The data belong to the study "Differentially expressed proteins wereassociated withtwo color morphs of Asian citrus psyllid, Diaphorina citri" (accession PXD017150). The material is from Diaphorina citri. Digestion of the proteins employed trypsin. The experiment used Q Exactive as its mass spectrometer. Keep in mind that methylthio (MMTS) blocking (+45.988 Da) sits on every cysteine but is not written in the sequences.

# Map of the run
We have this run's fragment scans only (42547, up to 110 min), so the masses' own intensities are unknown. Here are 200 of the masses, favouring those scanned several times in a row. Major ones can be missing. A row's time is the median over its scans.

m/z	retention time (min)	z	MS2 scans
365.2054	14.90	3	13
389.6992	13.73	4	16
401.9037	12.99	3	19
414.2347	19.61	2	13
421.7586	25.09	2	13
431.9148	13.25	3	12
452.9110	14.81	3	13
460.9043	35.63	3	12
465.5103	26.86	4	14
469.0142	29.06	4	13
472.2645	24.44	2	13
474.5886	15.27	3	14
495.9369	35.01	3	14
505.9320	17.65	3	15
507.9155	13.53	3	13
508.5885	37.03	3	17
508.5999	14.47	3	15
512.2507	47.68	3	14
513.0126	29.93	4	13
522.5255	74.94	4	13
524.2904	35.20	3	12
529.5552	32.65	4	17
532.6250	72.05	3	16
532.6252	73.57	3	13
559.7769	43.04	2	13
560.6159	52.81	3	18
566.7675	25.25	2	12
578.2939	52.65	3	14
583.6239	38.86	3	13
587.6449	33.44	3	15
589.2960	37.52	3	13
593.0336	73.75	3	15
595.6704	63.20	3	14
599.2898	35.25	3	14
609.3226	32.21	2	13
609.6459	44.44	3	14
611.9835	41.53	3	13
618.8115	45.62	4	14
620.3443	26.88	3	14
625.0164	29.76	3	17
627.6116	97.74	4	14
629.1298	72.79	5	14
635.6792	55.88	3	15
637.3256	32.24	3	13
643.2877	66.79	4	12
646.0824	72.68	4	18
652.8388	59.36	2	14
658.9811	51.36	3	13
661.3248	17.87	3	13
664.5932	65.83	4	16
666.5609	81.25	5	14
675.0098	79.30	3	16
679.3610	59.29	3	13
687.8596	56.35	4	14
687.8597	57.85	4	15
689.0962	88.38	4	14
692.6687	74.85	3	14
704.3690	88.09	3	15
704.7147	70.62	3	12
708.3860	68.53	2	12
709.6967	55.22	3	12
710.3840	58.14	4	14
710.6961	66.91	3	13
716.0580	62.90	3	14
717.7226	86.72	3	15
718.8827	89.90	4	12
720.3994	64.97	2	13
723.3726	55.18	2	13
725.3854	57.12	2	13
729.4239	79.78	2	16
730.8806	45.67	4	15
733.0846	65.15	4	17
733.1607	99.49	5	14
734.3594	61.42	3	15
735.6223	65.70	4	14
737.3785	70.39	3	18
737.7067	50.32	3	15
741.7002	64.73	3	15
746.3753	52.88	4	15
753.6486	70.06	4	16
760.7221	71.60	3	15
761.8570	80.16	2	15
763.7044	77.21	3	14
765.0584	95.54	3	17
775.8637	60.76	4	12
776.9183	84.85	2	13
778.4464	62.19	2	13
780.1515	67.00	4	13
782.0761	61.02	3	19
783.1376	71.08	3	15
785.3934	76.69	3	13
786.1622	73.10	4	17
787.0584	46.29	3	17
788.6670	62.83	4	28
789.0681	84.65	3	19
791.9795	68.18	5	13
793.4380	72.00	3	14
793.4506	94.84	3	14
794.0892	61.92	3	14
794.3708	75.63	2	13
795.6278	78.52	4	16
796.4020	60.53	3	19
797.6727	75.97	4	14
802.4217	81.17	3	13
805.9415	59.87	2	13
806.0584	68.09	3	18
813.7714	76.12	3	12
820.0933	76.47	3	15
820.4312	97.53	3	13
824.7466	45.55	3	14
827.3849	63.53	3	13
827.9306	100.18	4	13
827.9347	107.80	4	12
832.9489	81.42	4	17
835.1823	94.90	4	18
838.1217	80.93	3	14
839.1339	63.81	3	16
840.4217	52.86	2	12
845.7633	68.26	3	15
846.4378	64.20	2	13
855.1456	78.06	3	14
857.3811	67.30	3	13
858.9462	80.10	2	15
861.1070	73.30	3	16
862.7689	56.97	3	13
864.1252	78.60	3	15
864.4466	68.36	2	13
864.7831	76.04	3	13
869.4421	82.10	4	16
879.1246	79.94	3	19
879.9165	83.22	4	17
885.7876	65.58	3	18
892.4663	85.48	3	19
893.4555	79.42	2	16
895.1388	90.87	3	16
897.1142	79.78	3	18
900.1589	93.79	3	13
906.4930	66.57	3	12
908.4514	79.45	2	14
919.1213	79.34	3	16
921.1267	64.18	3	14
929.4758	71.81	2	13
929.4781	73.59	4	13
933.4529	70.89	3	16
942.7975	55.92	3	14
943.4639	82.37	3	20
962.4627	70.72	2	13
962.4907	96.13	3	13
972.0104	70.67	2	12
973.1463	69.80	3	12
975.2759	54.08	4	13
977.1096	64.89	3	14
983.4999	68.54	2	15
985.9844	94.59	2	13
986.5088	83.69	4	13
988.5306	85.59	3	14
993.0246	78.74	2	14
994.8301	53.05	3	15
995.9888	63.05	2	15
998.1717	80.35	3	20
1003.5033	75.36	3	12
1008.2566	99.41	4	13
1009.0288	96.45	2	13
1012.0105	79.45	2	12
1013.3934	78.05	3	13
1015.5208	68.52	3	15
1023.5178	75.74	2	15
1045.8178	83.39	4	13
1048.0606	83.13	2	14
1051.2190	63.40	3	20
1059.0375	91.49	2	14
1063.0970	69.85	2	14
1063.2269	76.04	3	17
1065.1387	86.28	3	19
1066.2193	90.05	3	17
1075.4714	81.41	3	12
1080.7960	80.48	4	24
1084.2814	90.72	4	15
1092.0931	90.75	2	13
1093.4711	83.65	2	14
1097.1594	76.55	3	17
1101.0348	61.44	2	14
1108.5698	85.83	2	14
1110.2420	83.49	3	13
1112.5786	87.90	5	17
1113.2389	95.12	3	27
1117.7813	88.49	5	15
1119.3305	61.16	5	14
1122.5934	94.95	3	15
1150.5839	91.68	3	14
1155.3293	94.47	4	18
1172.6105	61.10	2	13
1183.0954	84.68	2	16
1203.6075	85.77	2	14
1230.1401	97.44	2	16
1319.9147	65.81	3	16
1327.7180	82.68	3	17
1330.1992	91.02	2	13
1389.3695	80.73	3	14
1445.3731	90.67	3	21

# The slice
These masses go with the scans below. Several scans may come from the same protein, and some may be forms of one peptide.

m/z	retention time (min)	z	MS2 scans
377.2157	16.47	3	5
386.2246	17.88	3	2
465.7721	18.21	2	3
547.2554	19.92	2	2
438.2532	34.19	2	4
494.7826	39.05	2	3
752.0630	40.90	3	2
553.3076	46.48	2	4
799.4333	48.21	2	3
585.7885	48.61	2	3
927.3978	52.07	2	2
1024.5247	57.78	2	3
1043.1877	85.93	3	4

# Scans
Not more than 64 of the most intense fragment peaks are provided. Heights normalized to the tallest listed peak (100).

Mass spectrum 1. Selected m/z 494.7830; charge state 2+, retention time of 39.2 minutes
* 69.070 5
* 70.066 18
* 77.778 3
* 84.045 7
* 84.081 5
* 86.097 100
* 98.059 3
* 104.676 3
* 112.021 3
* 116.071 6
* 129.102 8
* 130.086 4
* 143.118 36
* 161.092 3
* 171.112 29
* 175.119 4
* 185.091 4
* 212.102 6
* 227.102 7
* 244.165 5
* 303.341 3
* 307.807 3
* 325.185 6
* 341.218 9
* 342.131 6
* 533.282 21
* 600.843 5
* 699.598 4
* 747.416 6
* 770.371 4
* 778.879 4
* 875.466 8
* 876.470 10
Assignment: IGATLPNFR 99%
Interpreted peaks:
  70.066 immonium P
  86.097 immonium L/I
  143.118 a2
  171.112 b2
  175.119 y1
  212.102 int. PN
  325.185 b4-H2O
  533.282 y4
  747.416 y6
  875.466 y8

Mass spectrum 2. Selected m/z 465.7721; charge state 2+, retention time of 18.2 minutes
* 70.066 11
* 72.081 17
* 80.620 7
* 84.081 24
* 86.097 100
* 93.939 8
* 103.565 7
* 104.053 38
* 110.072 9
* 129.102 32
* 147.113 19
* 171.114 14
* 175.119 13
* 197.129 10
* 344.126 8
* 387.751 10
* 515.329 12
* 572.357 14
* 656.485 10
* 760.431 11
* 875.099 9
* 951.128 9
Assignment: LGSTGQLVR 99%
Interpreted peaks:
  72.081 immonium V
  86.097 immonium L/I
  171.114 b2
  175.119 y1
  515.329 y4
  572.357 y5
  760.431 y7

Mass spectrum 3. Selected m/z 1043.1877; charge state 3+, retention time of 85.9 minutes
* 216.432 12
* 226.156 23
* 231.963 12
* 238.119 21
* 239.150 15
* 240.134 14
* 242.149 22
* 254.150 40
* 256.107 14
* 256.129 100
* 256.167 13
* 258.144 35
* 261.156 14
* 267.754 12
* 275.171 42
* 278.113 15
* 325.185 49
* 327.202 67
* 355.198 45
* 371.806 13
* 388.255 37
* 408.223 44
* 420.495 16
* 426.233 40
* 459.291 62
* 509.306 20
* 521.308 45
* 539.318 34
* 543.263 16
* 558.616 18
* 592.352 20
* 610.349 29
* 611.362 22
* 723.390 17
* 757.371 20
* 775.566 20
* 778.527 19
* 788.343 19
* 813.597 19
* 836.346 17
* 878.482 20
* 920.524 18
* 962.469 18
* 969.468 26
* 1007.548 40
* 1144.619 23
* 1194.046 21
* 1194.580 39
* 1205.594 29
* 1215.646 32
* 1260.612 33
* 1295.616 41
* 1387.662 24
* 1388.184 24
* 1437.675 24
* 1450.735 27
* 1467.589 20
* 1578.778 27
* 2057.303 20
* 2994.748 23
Assignment: TPGVALAMYNTTESIESFAHSSFQVALQK 90%
Interpreted peaks:
  238.119 b3-H2O
  242.149 int. LQ
  254.150 int. PGV
  256.129 b3
  256.167 int. ALA
  258.144 y2-NH3
  275.171 y2
  278.113 int. YN
  325.185 int. PGVA
  327.202 a4
  355.198 b4
  388.255 y3
  408.223 b5-H2O
  426.233 b5
  459.291 y4
  509.306 int. PGVALA
  521.308 b6-H2O
  539.318 b6
  610.349 b7
  723.390 b8-H2O
  920.524 y8
  1007.548 y9
  1144.619 y10
  1215.646 y11
  1578.778 y14

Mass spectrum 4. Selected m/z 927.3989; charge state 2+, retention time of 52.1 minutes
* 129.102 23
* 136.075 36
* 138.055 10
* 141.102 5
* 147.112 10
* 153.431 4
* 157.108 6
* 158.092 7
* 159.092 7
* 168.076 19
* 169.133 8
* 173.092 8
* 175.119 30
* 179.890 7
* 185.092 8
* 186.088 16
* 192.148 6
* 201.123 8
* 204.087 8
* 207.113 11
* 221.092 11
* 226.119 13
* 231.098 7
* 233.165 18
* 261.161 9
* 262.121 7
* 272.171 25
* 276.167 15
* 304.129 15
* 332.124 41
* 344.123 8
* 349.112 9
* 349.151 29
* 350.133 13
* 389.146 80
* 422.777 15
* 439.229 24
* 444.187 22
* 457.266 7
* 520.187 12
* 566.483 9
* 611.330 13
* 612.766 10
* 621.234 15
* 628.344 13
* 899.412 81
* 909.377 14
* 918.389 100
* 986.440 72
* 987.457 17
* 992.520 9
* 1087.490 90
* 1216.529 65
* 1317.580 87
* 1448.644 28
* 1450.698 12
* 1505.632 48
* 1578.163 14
Assignment: QGYGMTETSPCTLYTR 99%
Interpreted peaks:
  136.075 immonium Y
  157.108 y1-H2O
  158.092 a2
  168.076 b2-H2O
  175.119 y1
  185.092 int. SP
  186.088 b2
  221.092 int. GY
  231.098 int. TE
  276.167 y2
  332.124 b3-NH3
  349.151 b3
  389.146 b4-NH3
  439.229 y3
  520.187 b5-NH3
  621.234 b6-NH3
  899.412 y7
  918.389 prec-H2O++
  986.440 y8
  1087.490 y9
  1216.529 y10
  1317.580 y11
  1505.632 y13

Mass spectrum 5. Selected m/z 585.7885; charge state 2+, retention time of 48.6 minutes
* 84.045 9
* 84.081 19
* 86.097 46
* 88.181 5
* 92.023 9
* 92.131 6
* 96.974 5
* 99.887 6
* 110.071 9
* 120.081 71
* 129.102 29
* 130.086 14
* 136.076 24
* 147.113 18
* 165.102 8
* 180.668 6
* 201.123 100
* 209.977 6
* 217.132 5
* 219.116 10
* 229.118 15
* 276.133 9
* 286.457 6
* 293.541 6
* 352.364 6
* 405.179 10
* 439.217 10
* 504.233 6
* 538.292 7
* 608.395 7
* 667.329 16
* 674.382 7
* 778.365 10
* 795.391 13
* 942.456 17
Assignment: DIFQEVYEK 99%
Interpreted peaks:
  84.045 immonium E-H2O
  84.081 immonium K-NH3
  86.097 immonium L/I
  120.081 immonium F
  129.102 y1-H2O
  130.086 y1-NH3
  136.076 immonium Y
  147.113 y1
  201.123 a2
  229.118 b2
  276.133 int. FQ
  405.179 int. FQE
  439.217 y3
  538.292 y4
  667.329 y5
  778.365 y6-NH3
  795.391 y6
  942.456 y7

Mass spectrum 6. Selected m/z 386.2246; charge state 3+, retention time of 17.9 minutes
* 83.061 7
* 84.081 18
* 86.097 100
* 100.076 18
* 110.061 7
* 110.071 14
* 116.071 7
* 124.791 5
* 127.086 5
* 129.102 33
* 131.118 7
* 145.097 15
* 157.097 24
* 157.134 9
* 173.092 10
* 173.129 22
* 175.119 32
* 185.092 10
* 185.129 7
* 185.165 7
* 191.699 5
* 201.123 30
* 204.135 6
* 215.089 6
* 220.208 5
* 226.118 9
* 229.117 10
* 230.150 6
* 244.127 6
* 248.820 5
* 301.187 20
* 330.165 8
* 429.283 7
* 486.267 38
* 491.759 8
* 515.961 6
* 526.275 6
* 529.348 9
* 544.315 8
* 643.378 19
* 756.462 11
Assignment: ATDLIVDKPGK 99%
Interpreted peaks:
  84.081 immonium K-NH3
  86.097 immonium L/I
  129.102 y1-H2O
  145.097 a2
  173.092 b2
  204.135 y2
  301.187 y3
  330.165 int. TDL
  429.283 y4
  544.315 y5
  643.378 y6
  756.462 y7

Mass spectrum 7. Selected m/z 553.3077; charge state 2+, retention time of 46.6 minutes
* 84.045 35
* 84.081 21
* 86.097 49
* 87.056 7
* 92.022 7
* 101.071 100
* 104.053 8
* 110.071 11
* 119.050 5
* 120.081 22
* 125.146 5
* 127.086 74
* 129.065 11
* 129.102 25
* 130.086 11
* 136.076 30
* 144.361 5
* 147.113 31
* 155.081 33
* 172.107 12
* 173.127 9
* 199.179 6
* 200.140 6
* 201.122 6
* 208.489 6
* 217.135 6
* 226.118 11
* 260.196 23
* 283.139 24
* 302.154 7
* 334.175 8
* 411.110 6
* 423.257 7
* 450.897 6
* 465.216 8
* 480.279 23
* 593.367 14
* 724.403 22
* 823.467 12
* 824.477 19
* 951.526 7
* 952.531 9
Assignment: GPQVMLGYLK 99%
Interpreted peaks:
  84.045 immonium Q-NH3
  84.081 immonium K-NH3
  86.097 immonium L/I
  101.071 immonium Q
  104.053 immonium M
  127.086 a2
  129.102 y1-H2O
  130.086 y1-NH3
  136.076 immonium Y
  147.113 y1
  155.081 b2
  226.118 int. PQ
  260.196 y2
  283.139 b3
  302.154 int. MLG
  334.175 int. LGY
  423.257 y3
  465.216 int. MLGY
  480.279 y4
  593.367 y5
  724.403 y6
  823.467 y7
  951.526 y8

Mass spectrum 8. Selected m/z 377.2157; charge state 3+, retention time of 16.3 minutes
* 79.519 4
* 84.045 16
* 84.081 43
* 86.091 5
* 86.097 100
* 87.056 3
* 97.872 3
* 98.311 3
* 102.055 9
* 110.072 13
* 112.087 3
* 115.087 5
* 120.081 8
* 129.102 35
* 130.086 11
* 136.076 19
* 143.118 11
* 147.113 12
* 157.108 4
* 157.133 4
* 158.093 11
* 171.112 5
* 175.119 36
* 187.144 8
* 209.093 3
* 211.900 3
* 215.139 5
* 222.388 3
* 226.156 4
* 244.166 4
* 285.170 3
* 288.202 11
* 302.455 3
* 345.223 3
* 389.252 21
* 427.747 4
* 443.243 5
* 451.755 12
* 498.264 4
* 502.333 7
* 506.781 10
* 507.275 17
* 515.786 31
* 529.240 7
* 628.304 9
Assignment: VQREDITIR 99%
Interpreted peaks:
  84.045 immonium E-H2O
  86.097 immonium L/I
  102.055 immonium E
  112.087 immonium R-NH3
  157.108 y1-H2O
  158.093 y1-NH3
  175.119 y1
  187.144 int. IT-CO
  215.139 int. IT
  288.202 y2
  389.252 y3
  443.243 y7-NH3++
  451.755 y7++
  502.333 y4
  506.781 y8-H2O++
  507.275 y8-NH3++
  515.786 y8++
  529.240 int. QRED
  628.304 b5

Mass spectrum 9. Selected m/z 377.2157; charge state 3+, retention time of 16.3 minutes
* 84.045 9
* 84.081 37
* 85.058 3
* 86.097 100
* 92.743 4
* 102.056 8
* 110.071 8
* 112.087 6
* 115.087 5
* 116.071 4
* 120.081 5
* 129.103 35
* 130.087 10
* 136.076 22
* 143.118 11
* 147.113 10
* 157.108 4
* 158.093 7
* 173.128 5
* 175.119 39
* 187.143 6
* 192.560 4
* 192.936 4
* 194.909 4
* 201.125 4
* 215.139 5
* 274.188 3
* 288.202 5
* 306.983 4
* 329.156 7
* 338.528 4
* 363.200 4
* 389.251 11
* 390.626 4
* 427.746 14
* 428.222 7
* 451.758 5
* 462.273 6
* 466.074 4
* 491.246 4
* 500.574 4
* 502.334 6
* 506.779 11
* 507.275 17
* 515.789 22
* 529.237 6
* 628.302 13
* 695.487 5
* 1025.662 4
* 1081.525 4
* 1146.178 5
The same precursor as scan 8 and at about the same time. Shared peaks include scan 8's b5, y1, y2, y3, y4, y7++ and y8++.
Assignment: VQREDITIR 99%
Interpreted peaks:
  84.045 immonium E-H2O
  86.097 immonium L/I
  102.056 immonium E
  112.087 immonium R-NH3
  157.108 y1-H2O
  158.093 y1-NH3
  175.119 y1
  187.143 int. IT-CO
  215.139 int. IT
  288.202 y2
  389.251 y3
  451.758 y7++
  502.334 y4
  506.779 y8-H2O++
  507.275 y8-NH3++
  515.789 y8++
  529.237 int. QRED
  628.302 b5

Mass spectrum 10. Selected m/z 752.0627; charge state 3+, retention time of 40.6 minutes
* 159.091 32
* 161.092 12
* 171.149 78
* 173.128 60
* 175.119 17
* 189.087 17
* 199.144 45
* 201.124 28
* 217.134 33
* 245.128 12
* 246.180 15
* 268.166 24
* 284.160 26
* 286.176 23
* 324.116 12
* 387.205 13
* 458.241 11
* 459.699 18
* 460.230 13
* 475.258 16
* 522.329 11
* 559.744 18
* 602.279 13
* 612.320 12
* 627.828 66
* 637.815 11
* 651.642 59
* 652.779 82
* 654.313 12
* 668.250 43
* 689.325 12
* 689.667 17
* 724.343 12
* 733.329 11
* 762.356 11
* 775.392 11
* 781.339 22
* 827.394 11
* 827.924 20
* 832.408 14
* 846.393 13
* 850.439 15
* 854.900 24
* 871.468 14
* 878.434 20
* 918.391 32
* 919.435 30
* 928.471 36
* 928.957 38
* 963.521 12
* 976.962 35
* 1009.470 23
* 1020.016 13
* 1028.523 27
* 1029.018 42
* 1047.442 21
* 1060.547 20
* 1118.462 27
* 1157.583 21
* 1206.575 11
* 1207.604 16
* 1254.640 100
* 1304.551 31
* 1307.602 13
Assignment: VVSLTTGDNLPPHQSGELYVK 90%
Interpreted peaks:
  171.149 a2
  199.144 b2
  246.180 y2
  268.166 b3-H2O
  286.176 b3
  460.230 int. PPHQ
  522.329 y4
  627.828 y11++
  928.471 y17++
  1020.016 y19-NH3++
  1028.523 y19++
  1029.018 y19++ isotope
  1060.547 y9
  1157.583 y10
  1254.640 y11

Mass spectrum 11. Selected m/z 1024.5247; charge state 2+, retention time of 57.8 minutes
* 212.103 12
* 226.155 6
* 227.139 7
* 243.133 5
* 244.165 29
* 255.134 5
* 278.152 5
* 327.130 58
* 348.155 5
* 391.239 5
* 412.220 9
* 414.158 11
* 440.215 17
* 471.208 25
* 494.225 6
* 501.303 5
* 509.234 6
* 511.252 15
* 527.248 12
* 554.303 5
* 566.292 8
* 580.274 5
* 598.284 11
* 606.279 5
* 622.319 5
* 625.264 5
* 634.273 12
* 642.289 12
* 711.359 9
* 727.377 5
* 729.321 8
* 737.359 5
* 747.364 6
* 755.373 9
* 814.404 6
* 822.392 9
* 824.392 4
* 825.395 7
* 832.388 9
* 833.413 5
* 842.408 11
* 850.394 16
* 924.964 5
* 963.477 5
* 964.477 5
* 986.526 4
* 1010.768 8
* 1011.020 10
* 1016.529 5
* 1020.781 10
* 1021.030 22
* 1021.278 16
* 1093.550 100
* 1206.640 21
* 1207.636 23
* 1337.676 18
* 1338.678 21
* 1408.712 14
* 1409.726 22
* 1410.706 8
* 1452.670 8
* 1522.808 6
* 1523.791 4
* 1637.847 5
Assignment: ISPNDLAMLPYSSGTTGVPK 90%
Interpreted peaks:
  226.155 y2-H2O
  227.139 y2-NH3
  244.165 y2
  327.130 int. PND
  348.155 int. PYS
  412.220 b4
  440.215 int. PNDL
  501.303 y5
  509.234 b5-H2O
  511.252 int. PNDLA
  527.248 b5
  622.319 b6-H2O
  642.289 int. PNDLAM
  824.392 b8-H2O
  842.408 b8
  1093.550 y11
  1206.640 y12
  1207.636 y12 isotope
  1337.676 y13
  1338.678 y13 isotope
  1408.712 y14
  1409.726 y14 isotope

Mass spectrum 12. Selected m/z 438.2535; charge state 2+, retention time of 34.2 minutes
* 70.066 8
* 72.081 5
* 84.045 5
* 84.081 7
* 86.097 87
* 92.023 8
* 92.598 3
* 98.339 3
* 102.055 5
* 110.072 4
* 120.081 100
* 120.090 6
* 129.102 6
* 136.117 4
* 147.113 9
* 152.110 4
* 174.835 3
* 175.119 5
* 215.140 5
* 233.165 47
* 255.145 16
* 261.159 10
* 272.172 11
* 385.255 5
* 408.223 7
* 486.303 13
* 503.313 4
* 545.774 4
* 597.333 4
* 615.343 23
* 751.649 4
Assignment: FLETIPR 99%
Interpreted peaks:
  70.066 immonium P
  84.045 immonium E-H2O
  86.097 immonium L/I
  102.055 immonium E
  120.081 immonium F
  175.119 y1
  215.140 int. TI
  233.165 a2
  255.145 y2-NH3
  261.159 b2
  272.172 y2
  385.255 y3
  486.303 y4
  597.333 y5-H2O
  615.343 y5

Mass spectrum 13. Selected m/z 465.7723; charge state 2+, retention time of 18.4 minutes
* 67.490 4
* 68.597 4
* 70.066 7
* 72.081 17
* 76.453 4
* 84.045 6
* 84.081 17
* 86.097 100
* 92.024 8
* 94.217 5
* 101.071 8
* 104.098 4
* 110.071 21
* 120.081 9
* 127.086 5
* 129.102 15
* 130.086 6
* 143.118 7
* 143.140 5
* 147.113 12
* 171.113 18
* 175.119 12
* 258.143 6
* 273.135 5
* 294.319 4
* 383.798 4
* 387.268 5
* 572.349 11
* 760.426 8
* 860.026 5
Same precursor as scan 2 and at about the same time. The peaks in common include that scan's b2, y1, y5 and y7.
Assignment: LGSTGQLVR 99%
Interpreted peaks:
  72.081 immonium V
  84.045 immonium Q-NH3
  86.097 immonium L/I
  101.071 immonium Q
  143.118 a2
  171.113 b2
  175.119 y1
  258.143 b3
  387.268 y3
  572.349 y5
  760.426 y7

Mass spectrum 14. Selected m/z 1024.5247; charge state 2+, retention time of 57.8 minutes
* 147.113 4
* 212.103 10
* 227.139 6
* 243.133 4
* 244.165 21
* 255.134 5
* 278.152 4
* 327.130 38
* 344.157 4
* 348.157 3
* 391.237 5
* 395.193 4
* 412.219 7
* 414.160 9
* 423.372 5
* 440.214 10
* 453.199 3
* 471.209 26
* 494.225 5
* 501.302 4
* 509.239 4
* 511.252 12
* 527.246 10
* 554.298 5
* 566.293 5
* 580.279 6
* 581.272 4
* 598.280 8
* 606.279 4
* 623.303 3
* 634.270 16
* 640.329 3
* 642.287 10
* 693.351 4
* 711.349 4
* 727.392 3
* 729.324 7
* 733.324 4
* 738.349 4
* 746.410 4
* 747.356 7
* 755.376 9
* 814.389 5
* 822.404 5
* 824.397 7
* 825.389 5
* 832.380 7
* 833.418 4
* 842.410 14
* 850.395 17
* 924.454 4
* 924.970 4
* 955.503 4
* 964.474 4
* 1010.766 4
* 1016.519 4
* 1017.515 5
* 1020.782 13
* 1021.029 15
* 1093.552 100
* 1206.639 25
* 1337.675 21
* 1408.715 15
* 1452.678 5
Same precursor as scan 11 and at about the same time. The peaks in common include scan 11's b5, b8, y2, y5, y11, y12, y13 and y14.
Assignment: ISPNDLAMLPYSSGTTGVPK 99%
Interpreted peaks:
  147.113 y1
  212.103 int. PN
  227.139 y2-NH3
  244.165 y2
  327.130 int. PND
  348.157 int. PYS
  395.193 b4-NH3
  412.219 b4
  414.160 int. SPND
  440.214 int. PNDL
  501.302 y5
  509.239 b5-H2O
  511.252 int. PNDLA
  527.246 b5
  623.303 b6-NH3
  640.329 b6
  642.287 int. PNDLAM
  693.351 b7-H2O
  746.410 y8
  824.397 b8-H2O
  842.410 b8
  1093.552 y11
  1206.639 y12
  1337.675 y13
  1408.715 y14

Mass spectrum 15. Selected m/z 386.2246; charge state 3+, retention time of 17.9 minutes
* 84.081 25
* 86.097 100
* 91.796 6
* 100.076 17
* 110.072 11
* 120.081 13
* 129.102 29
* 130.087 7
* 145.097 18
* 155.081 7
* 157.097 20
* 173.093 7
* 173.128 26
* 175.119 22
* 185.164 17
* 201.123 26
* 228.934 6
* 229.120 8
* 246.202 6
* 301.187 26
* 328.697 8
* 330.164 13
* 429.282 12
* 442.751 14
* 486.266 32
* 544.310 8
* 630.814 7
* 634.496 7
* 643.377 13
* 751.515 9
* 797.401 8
Same precursor as scan 6 and at about the same time. The peaks in common include that scan's b2, y3, y4, y5 and y6.
Assignment: ATDLIVDKPGK 99%
Interpreted peaks:
  84.081 immonium K-NH3
  86.097 immonium L/I
  129.102 y1-H2O
  130.087 y1-NH3
  145.097 a2
  155.081 b2-H2O
  173.093 b2
  301.187 y3
  330.164 int. TDL
  429.282 y4
  544.310 y5
  643.377 y6

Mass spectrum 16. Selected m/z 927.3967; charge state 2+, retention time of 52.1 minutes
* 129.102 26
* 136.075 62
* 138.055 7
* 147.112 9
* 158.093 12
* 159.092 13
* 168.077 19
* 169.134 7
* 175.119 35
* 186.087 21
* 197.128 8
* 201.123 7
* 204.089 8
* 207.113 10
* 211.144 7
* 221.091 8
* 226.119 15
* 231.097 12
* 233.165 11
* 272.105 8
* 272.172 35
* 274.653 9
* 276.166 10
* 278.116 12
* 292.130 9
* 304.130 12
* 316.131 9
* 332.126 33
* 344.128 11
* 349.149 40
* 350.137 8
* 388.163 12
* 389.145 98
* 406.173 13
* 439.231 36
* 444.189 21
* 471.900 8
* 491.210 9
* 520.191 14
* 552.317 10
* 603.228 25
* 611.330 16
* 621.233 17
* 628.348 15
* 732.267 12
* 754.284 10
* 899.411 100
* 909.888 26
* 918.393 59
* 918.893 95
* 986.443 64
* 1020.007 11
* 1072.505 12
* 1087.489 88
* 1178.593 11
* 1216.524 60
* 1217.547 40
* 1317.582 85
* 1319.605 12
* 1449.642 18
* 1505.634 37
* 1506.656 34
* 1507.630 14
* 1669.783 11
Same precursor as scan 4 and at about the same time. Recurring here: that scan's y2, y3, y7, y8, y9, y10, y11 and y13.
Assignment: QGYGMTETSPCTLYTR 99%
Interpreted peaks:
  136.075 immonium Y
  158.093 a2
  168.077 b2-H2O
  175.119 y1
  186.087 b2
  221.091 int. GY
  231.097 int. TE
  276.166 y2
  278.116 int. GYG
  332.126 b3-NH3
  349.149 b3
  388.163 b4-H2O
  389.145 b4-NH3
  406.173 b4
  439.231 y3
  520.191 b5-NH3
  552.317 y4
  621.233 b6-NH3
  899.411 y7
  918.393 prec-H2O++
  918.893 prec-NH3++
  986.443 y8
  1087.489 y9
  1216.524 y10
  1317.582 y11
  1505.634 y13

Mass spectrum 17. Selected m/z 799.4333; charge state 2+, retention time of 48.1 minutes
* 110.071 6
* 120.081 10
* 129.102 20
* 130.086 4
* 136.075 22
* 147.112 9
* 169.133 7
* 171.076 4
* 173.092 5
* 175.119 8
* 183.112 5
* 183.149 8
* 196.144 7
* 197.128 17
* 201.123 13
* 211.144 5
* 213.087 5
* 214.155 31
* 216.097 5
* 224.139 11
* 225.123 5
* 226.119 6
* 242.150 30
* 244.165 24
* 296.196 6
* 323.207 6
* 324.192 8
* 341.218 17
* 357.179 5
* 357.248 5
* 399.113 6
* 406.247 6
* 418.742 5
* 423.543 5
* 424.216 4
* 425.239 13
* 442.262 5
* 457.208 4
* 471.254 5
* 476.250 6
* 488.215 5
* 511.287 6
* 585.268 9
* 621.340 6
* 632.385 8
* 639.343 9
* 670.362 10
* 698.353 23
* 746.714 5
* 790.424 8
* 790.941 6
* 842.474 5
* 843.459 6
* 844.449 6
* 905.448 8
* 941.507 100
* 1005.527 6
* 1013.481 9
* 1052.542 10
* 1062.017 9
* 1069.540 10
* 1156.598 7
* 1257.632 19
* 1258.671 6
Assignment: QLVTSQPPDFQLPK 99%
Interpreted peaks:
  120.081 immonium F
  129.102 y1-H2O
  130.086 y1-NH3
  147.112 y1
  183.112 int. VT-H2O
  183.149 int. LP-CO
  201.123 int. VT
  211.144 int. LP
  213.087 int. PD
  214.155 a2
  216.097 int. SQ
  224.139 b2-H2O
  225.123 b2-NH3
  226.119 int. QP
  242.150 b2
  244.165 y2
  323.207 b3-H2O
  324.192 b3-NH3
  341.218 b3
  357.248 y3
  425.239 b4-NH3
  442.262 b4
  457.208 int. PPDF
  471.254 y8++
  488.215 int. PDFQ
  511.287 b5-H2O
  585.268 int. PPDFQ
  632.385 y5
  639.343 b6-H2O
  698.353 int. PPDFQL
  790.424 prec-H2O++
  844.449 y7
  941.507 y8
  1052.542 y9-NH3
  1156.598 y10
  1257.632 y11

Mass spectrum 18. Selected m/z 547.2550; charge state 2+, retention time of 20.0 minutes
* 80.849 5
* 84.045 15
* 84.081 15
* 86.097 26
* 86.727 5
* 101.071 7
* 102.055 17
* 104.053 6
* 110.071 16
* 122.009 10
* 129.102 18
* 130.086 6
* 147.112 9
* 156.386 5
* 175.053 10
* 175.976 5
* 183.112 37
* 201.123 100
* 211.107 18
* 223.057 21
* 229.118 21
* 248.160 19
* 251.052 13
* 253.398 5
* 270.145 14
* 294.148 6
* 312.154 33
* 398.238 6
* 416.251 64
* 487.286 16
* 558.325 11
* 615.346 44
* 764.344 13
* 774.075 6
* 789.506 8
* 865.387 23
Assignment: EVTCGAAPATK 99%
Interpreted peaks:
  84.045 immonium E-H2O
  84.081 immonium K-NH3
  102.055 a1
  129.102 y1-H2O
  130.086 y1-NH3
  147.112 y1
  201.123 a2
  211.107 b2-H2O
  223.057 int. TC-CO
  229.118 b2
  248.160 y2
  251.052 int. TC
  270.145 int. PAT
  312.154 b3-H2O
  398.238 y4-H2O
  416.251 y4
  487.286 y5
  558.325 y6
  615.346 y7
  764.344 y8
  865.387 y9

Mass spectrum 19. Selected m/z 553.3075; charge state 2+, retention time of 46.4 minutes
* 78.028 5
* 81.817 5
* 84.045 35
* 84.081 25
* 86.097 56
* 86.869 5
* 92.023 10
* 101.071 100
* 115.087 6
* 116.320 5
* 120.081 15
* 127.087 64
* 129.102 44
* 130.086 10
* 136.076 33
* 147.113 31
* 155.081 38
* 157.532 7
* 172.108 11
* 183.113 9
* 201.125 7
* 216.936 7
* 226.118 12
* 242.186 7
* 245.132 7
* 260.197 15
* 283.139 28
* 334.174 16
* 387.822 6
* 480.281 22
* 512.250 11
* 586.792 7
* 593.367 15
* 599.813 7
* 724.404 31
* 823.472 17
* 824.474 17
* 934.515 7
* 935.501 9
The same precursor as scan 7 and at about the same time. The peaks in common include that scan's b2, b3, y1, y2, y4, y5, y6 and y7.
Assignment: GPQVMLGYLK 99%
Interpreted peaks:
  84.045 immonium Q-NH3
  84.081 immonium K-NH3
  86.097 immonium L/I
  101.071 immonium Q
  127.087 a2
  129.102 y1-H2O
  130.086 y1-NH3
  136.076 immonium Y
  147.113 y1
  155.081 b2
  226.118 int. PQ
  242.186 y2-H2O
  245.132 int. ML
  260.197 y2
  283.139 b3
  334.174 int. LGY
  480.281 y4
  593.367 y5
  724.404 y6
  823.472 y7
  824.474 y7 isotope

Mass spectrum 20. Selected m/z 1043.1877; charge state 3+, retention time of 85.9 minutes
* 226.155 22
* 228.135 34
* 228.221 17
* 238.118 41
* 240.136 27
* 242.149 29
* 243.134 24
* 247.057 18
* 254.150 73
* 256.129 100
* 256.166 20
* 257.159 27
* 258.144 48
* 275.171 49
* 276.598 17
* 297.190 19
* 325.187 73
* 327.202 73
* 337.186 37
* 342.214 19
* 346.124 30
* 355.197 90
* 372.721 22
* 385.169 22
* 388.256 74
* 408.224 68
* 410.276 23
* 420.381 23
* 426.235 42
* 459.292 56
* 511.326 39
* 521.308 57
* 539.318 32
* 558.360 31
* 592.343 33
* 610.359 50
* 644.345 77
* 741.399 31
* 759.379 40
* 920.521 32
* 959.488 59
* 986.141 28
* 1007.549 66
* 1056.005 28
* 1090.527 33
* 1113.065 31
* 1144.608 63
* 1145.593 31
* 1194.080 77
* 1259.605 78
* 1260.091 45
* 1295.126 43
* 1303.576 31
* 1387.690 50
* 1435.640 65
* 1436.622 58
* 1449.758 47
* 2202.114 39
The same precursor as scan 3 and at about the same time. The peaks in common include scan 3's b6, b7, y2, y3, y4, y8, y9 and y10.
Assignment: TPGVALAMYNTTESIESFAHSSFQVALQK 99%
Interpreted peaks:
  228.135 a3
  238.118 b3-H2O
  242.149 int. LQ
  243.134 int. IE
  254.150 int. PGV
  256.129 b3
  256.166 int. ALA
  257.159 y2-H2O
  258.144 y2-NH3
  275.171 y2
  325.187 int. PGVA
  327.202 a4
  337.186 b4-H2O
  355.197 b4
  388.256 y3
  408.224 b5-H2O
  426.235 b5
  459.292 y4
  511.326 a6
  521.308 b6-H2O
  539.318 b6
  558.360 y5
  592.343 b7-H2O
  610.359 b7
  741.399 b8
  920.521 y8
  1007.549 y9
  1144.608 y10
  1194.080 y21++
  1259.605 y22++
  1295.126 y23++
  1449.758 y13

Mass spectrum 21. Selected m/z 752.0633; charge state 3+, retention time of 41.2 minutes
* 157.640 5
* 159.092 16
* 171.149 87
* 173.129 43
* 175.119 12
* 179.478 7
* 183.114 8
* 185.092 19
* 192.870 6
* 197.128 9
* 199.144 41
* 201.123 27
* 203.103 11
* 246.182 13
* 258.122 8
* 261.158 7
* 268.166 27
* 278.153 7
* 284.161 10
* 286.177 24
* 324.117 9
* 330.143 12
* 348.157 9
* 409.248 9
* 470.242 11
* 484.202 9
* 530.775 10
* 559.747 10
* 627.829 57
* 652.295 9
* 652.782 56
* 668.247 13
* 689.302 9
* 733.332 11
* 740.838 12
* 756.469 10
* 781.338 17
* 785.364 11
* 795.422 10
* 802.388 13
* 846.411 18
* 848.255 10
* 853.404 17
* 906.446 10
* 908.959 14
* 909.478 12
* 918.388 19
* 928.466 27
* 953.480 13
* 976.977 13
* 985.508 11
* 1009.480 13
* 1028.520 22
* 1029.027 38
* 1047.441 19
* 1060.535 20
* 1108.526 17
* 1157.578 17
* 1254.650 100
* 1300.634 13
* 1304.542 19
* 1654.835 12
The same precursor as scan 10. Recurring here: that scan's b2, b3, y2, y9, y11, y11++, y17++ and y19++.
Assignment: VVSLTTGDNLPPHQSGELYVK 90%
Interpreted peaks:
  171.149 a2
  173.129 int. SL-CO
  183.114 int. SL-H2O
  185.092 int. TT-H2O
  199.144 b2
  201.123 int. SL
  203.103 int. TT
  246.182 y2
  268.166 b3-H2O
  286.177 b3
  409.248 y3
  530.775 y9++
  627.829 y11++
  795.422 y7
  906.446 y8-NH3
  928.466 y17++
  1028.520 y19++
  1029.027 y19++ isotope
  1060.535 y9
  1254.650 y11

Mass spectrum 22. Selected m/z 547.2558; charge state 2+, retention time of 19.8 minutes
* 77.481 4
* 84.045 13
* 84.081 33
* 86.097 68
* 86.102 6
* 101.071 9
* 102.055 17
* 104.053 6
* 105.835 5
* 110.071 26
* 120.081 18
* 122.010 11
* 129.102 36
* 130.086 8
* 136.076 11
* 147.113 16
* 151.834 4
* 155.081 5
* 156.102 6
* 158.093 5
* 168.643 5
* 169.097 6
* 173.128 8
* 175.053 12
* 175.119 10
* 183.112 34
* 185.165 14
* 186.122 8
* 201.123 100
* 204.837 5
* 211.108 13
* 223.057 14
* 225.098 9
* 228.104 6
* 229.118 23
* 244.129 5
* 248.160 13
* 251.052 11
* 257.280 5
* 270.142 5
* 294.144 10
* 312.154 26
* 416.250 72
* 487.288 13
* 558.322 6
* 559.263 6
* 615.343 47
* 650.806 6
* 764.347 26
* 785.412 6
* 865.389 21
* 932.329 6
The same precursor as scan 18 and at about the same time. Shared peaks include that scan's y1, y2, y4, y5, y6, y7, y8 and y9.
Assignment: EVTCGAAPATK 99%
Interpreted peaks:
  84.045 immonium E-H2O
  84.081 immonium K-NH3
  102.055 a1
  129.102 y1-H2O
  130.086 y1-NH3
  147.113 y1
  169.097 int. AP
  201.123 a2
  211.108 b2-H2O
  223.057 int. TC-CO
  229.118 b2
  248.160 y2
  251.052 int. TC
  312.154 b3-H2O
  416.250 y4
  487.288 y5
  558.322 y6
  615.343 y7
  764.347 y8
  865.389 y9

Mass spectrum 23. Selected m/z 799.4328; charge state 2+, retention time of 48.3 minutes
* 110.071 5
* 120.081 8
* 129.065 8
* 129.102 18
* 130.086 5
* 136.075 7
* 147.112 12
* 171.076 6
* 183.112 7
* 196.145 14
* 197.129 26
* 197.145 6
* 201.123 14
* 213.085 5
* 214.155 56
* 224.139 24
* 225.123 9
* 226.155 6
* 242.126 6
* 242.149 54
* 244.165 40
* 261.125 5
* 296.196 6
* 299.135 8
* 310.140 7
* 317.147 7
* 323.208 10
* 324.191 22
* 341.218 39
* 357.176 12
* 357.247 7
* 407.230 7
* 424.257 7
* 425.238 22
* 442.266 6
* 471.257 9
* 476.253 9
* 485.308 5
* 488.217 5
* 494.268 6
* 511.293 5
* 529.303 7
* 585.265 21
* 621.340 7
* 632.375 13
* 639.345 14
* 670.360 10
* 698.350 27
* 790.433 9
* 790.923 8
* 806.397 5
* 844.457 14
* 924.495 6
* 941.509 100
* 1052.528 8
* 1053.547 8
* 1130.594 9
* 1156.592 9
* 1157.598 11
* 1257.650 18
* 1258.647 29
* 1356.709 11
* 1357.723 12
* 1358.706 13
The same precursor as scan 17 and at about the same time. The peaks in common include that scan's y2, y3, y5, y7, y8, y8++, y10 and y11.
Assignment: QLVTSQPPDFQLPK 99%
Interpreted peaks:
  120.081 immonium F
  129.102 y1-H2O
  130.086 y1-NH3
  147.112 y1
  183.112 int. VT-H2O
  201.123 int. VT
  213.085 int. PD
  214.155 a2
  224.139 b2-H2O
  225.123 b2-NH3
  226.155 y2-H2O
  242.149 b2
  244.165 y2
  299.135 int. TSQ-H2O
  310.140 int. PPD
  317.147 int. TSQ
  323.208 b3-H2O
  324.191 b3-NH3
  341.218 b3
  357.247 y3
  424.257 b4-H2O
  425.238 b4-NH3
  442.266 b4
  471.257 y8++
  485.308 y4
  488.217 int. PDFQ
  585.265 int. PPDFQ
  632.375 y5
  639.345 b6-H2O
  698.350 int. PPDFQL
  790.433 prec-H2O++
  790.923 prec-NH3++
  844.457 y7
  941.509 y8
  1156.592 y10
  1157.598 y10 isotope
  1257.650 y11
  1356.709 y12
  1357.723 y12 isotope

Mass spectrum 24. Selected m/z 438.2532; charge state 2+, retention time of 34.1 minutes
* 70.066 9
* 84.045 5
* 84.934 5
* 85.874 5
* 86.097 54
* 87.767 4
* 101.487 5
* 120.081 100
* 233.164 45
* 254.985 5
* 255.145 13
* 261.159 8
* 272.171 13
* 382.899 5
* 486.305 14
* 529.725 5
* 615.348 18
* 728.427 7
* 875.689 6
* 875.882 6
The same precursor as scan 12 and at about the same time. The peaks in common include scan 12's b2, y2, y4 and y5.
Assignment: FLETIPR 98%
Interpreted peaks:
  70.066 immonium P
  84.045 immonium E-H2O
  86.097 immonium L/I
  120.081 immonium F
  233.164 a2
  255.145 y2-NH3
  261.159 b2
  272.171 y2
  486.305 y4
  615.348 y5
  728.427 y6

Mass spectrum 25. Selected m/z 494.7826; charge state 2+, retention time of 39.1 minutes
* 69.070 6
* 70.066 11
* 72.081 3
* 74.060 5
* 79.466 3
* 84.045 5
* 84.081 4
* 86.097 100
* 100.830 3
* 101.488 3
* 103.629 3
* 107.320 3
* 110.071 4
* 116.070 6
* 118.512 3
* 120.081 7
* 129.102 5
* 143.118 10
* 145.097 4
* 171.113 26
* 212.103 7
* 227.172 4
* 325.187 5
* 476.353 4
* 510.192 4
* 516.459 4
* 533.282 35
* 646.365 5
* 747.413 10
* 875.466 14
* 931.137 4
The same precursor as scan 1 and at about the same time. Shared peaks include scan 1's b2, y4, y6 and y8.
Assignment: IGATLPNFR 99%
Interpreted peaks:
  70.066 immonium P
  74.060 immonium T
  86.097 immonium L/I
  120.081 immonium F
  143.118 a2
  171.113 b2
  212.103 int. PN
  325.187 b4-H2O
  533.282 y4
  646.365 y5
  747.413 y6
  875.466 y8

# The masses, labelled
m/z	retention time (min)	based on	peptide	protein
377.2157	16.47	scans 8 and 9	VQREDITIR	Probable 4-coumarate--CoA ligase 1 (A0A3Q0IPY3)
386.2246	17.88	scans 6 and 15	ATDLIVDKPGK	isocitrate dehydrogenase (NADP(+)) (A0A3Q0JEQ3)
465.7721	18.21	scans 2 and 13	LGSTGQLVR	Probable 4-coumarate--CoA ligase 1 (A0A3Q0IPY3)
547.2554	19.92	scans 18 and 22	EVTCGAAPATK	Probable 4-coumarate--CoA ligase 1 (A0A3Q0IPY3)
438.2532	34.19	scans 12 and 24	FLETIPR	Probable 4-coumarate--CoA ligase 1 (A0A3Q0IPY3)
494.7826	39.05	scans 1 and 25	IGATLPNFR	Probable 4-coumarate--CoA ligase 1 (A0A3Q0IPY3)
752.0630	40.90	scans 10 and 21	VVSLTTGDNLPPHQSGELYVK	Probable 4-coumarate--CoA ligase 1 (A0A3Q0IPY3)
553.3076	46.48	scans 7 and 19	GPQVMLGYLK	Probable 4-coumarate--CoA ligase 1 (A0A3Q0IPY3)
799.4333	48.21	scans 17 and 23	QLVTSQPPDFQLPK	Probable 4-coumarate--CoA ligase 1 (A0A3Q0IPY3)
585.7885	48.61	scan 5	DIFQEVYEK	isocitrate dehydrogenase (NADP(+)) (A0A3Q0JEQ3)
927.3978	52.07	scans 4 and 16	QGYGMTETSPCTLYTR	Probable 4-coumarate--CoA ligase 1 (A0A3Q0IPY3)
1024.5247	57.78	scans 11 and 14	ISPNDLAMLPYSSGTTGVPK	Probable 4-coumarate--CoA ligase 1 (A0A3Q0IPY3)
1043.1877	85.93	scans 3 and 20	TPGVALAMYNTTESIESFAHSSFQVALQK	isocitrate dehydrogenase (NADP(+)) (A0A3Q0JEQ3)

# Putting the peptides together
- Scans 1, 2, 4, 7, 8, 9, 10, 11, 12, 13, 14, 16, 17, 18, 19, 21, 22, 23, 24 and 25: 10 peptides of Probable 4-coumarate--CoA ligase 1 (LOC103505627, A0A3Q0IPY3). These scans cover residues 14-22, 42-75, 185-195, 205-229, 237-245, 251-281 and 420-426 of its 446 residues.
- Scans 3, 5, 6, 15 and 20: 3 peptides of isocitrate dehydrogenase (NADP(+)) (LOC103517970, A0A3Q0JEQ3). These scans cover residues 166-176, 198-226 and 248-256 of its 340 residues.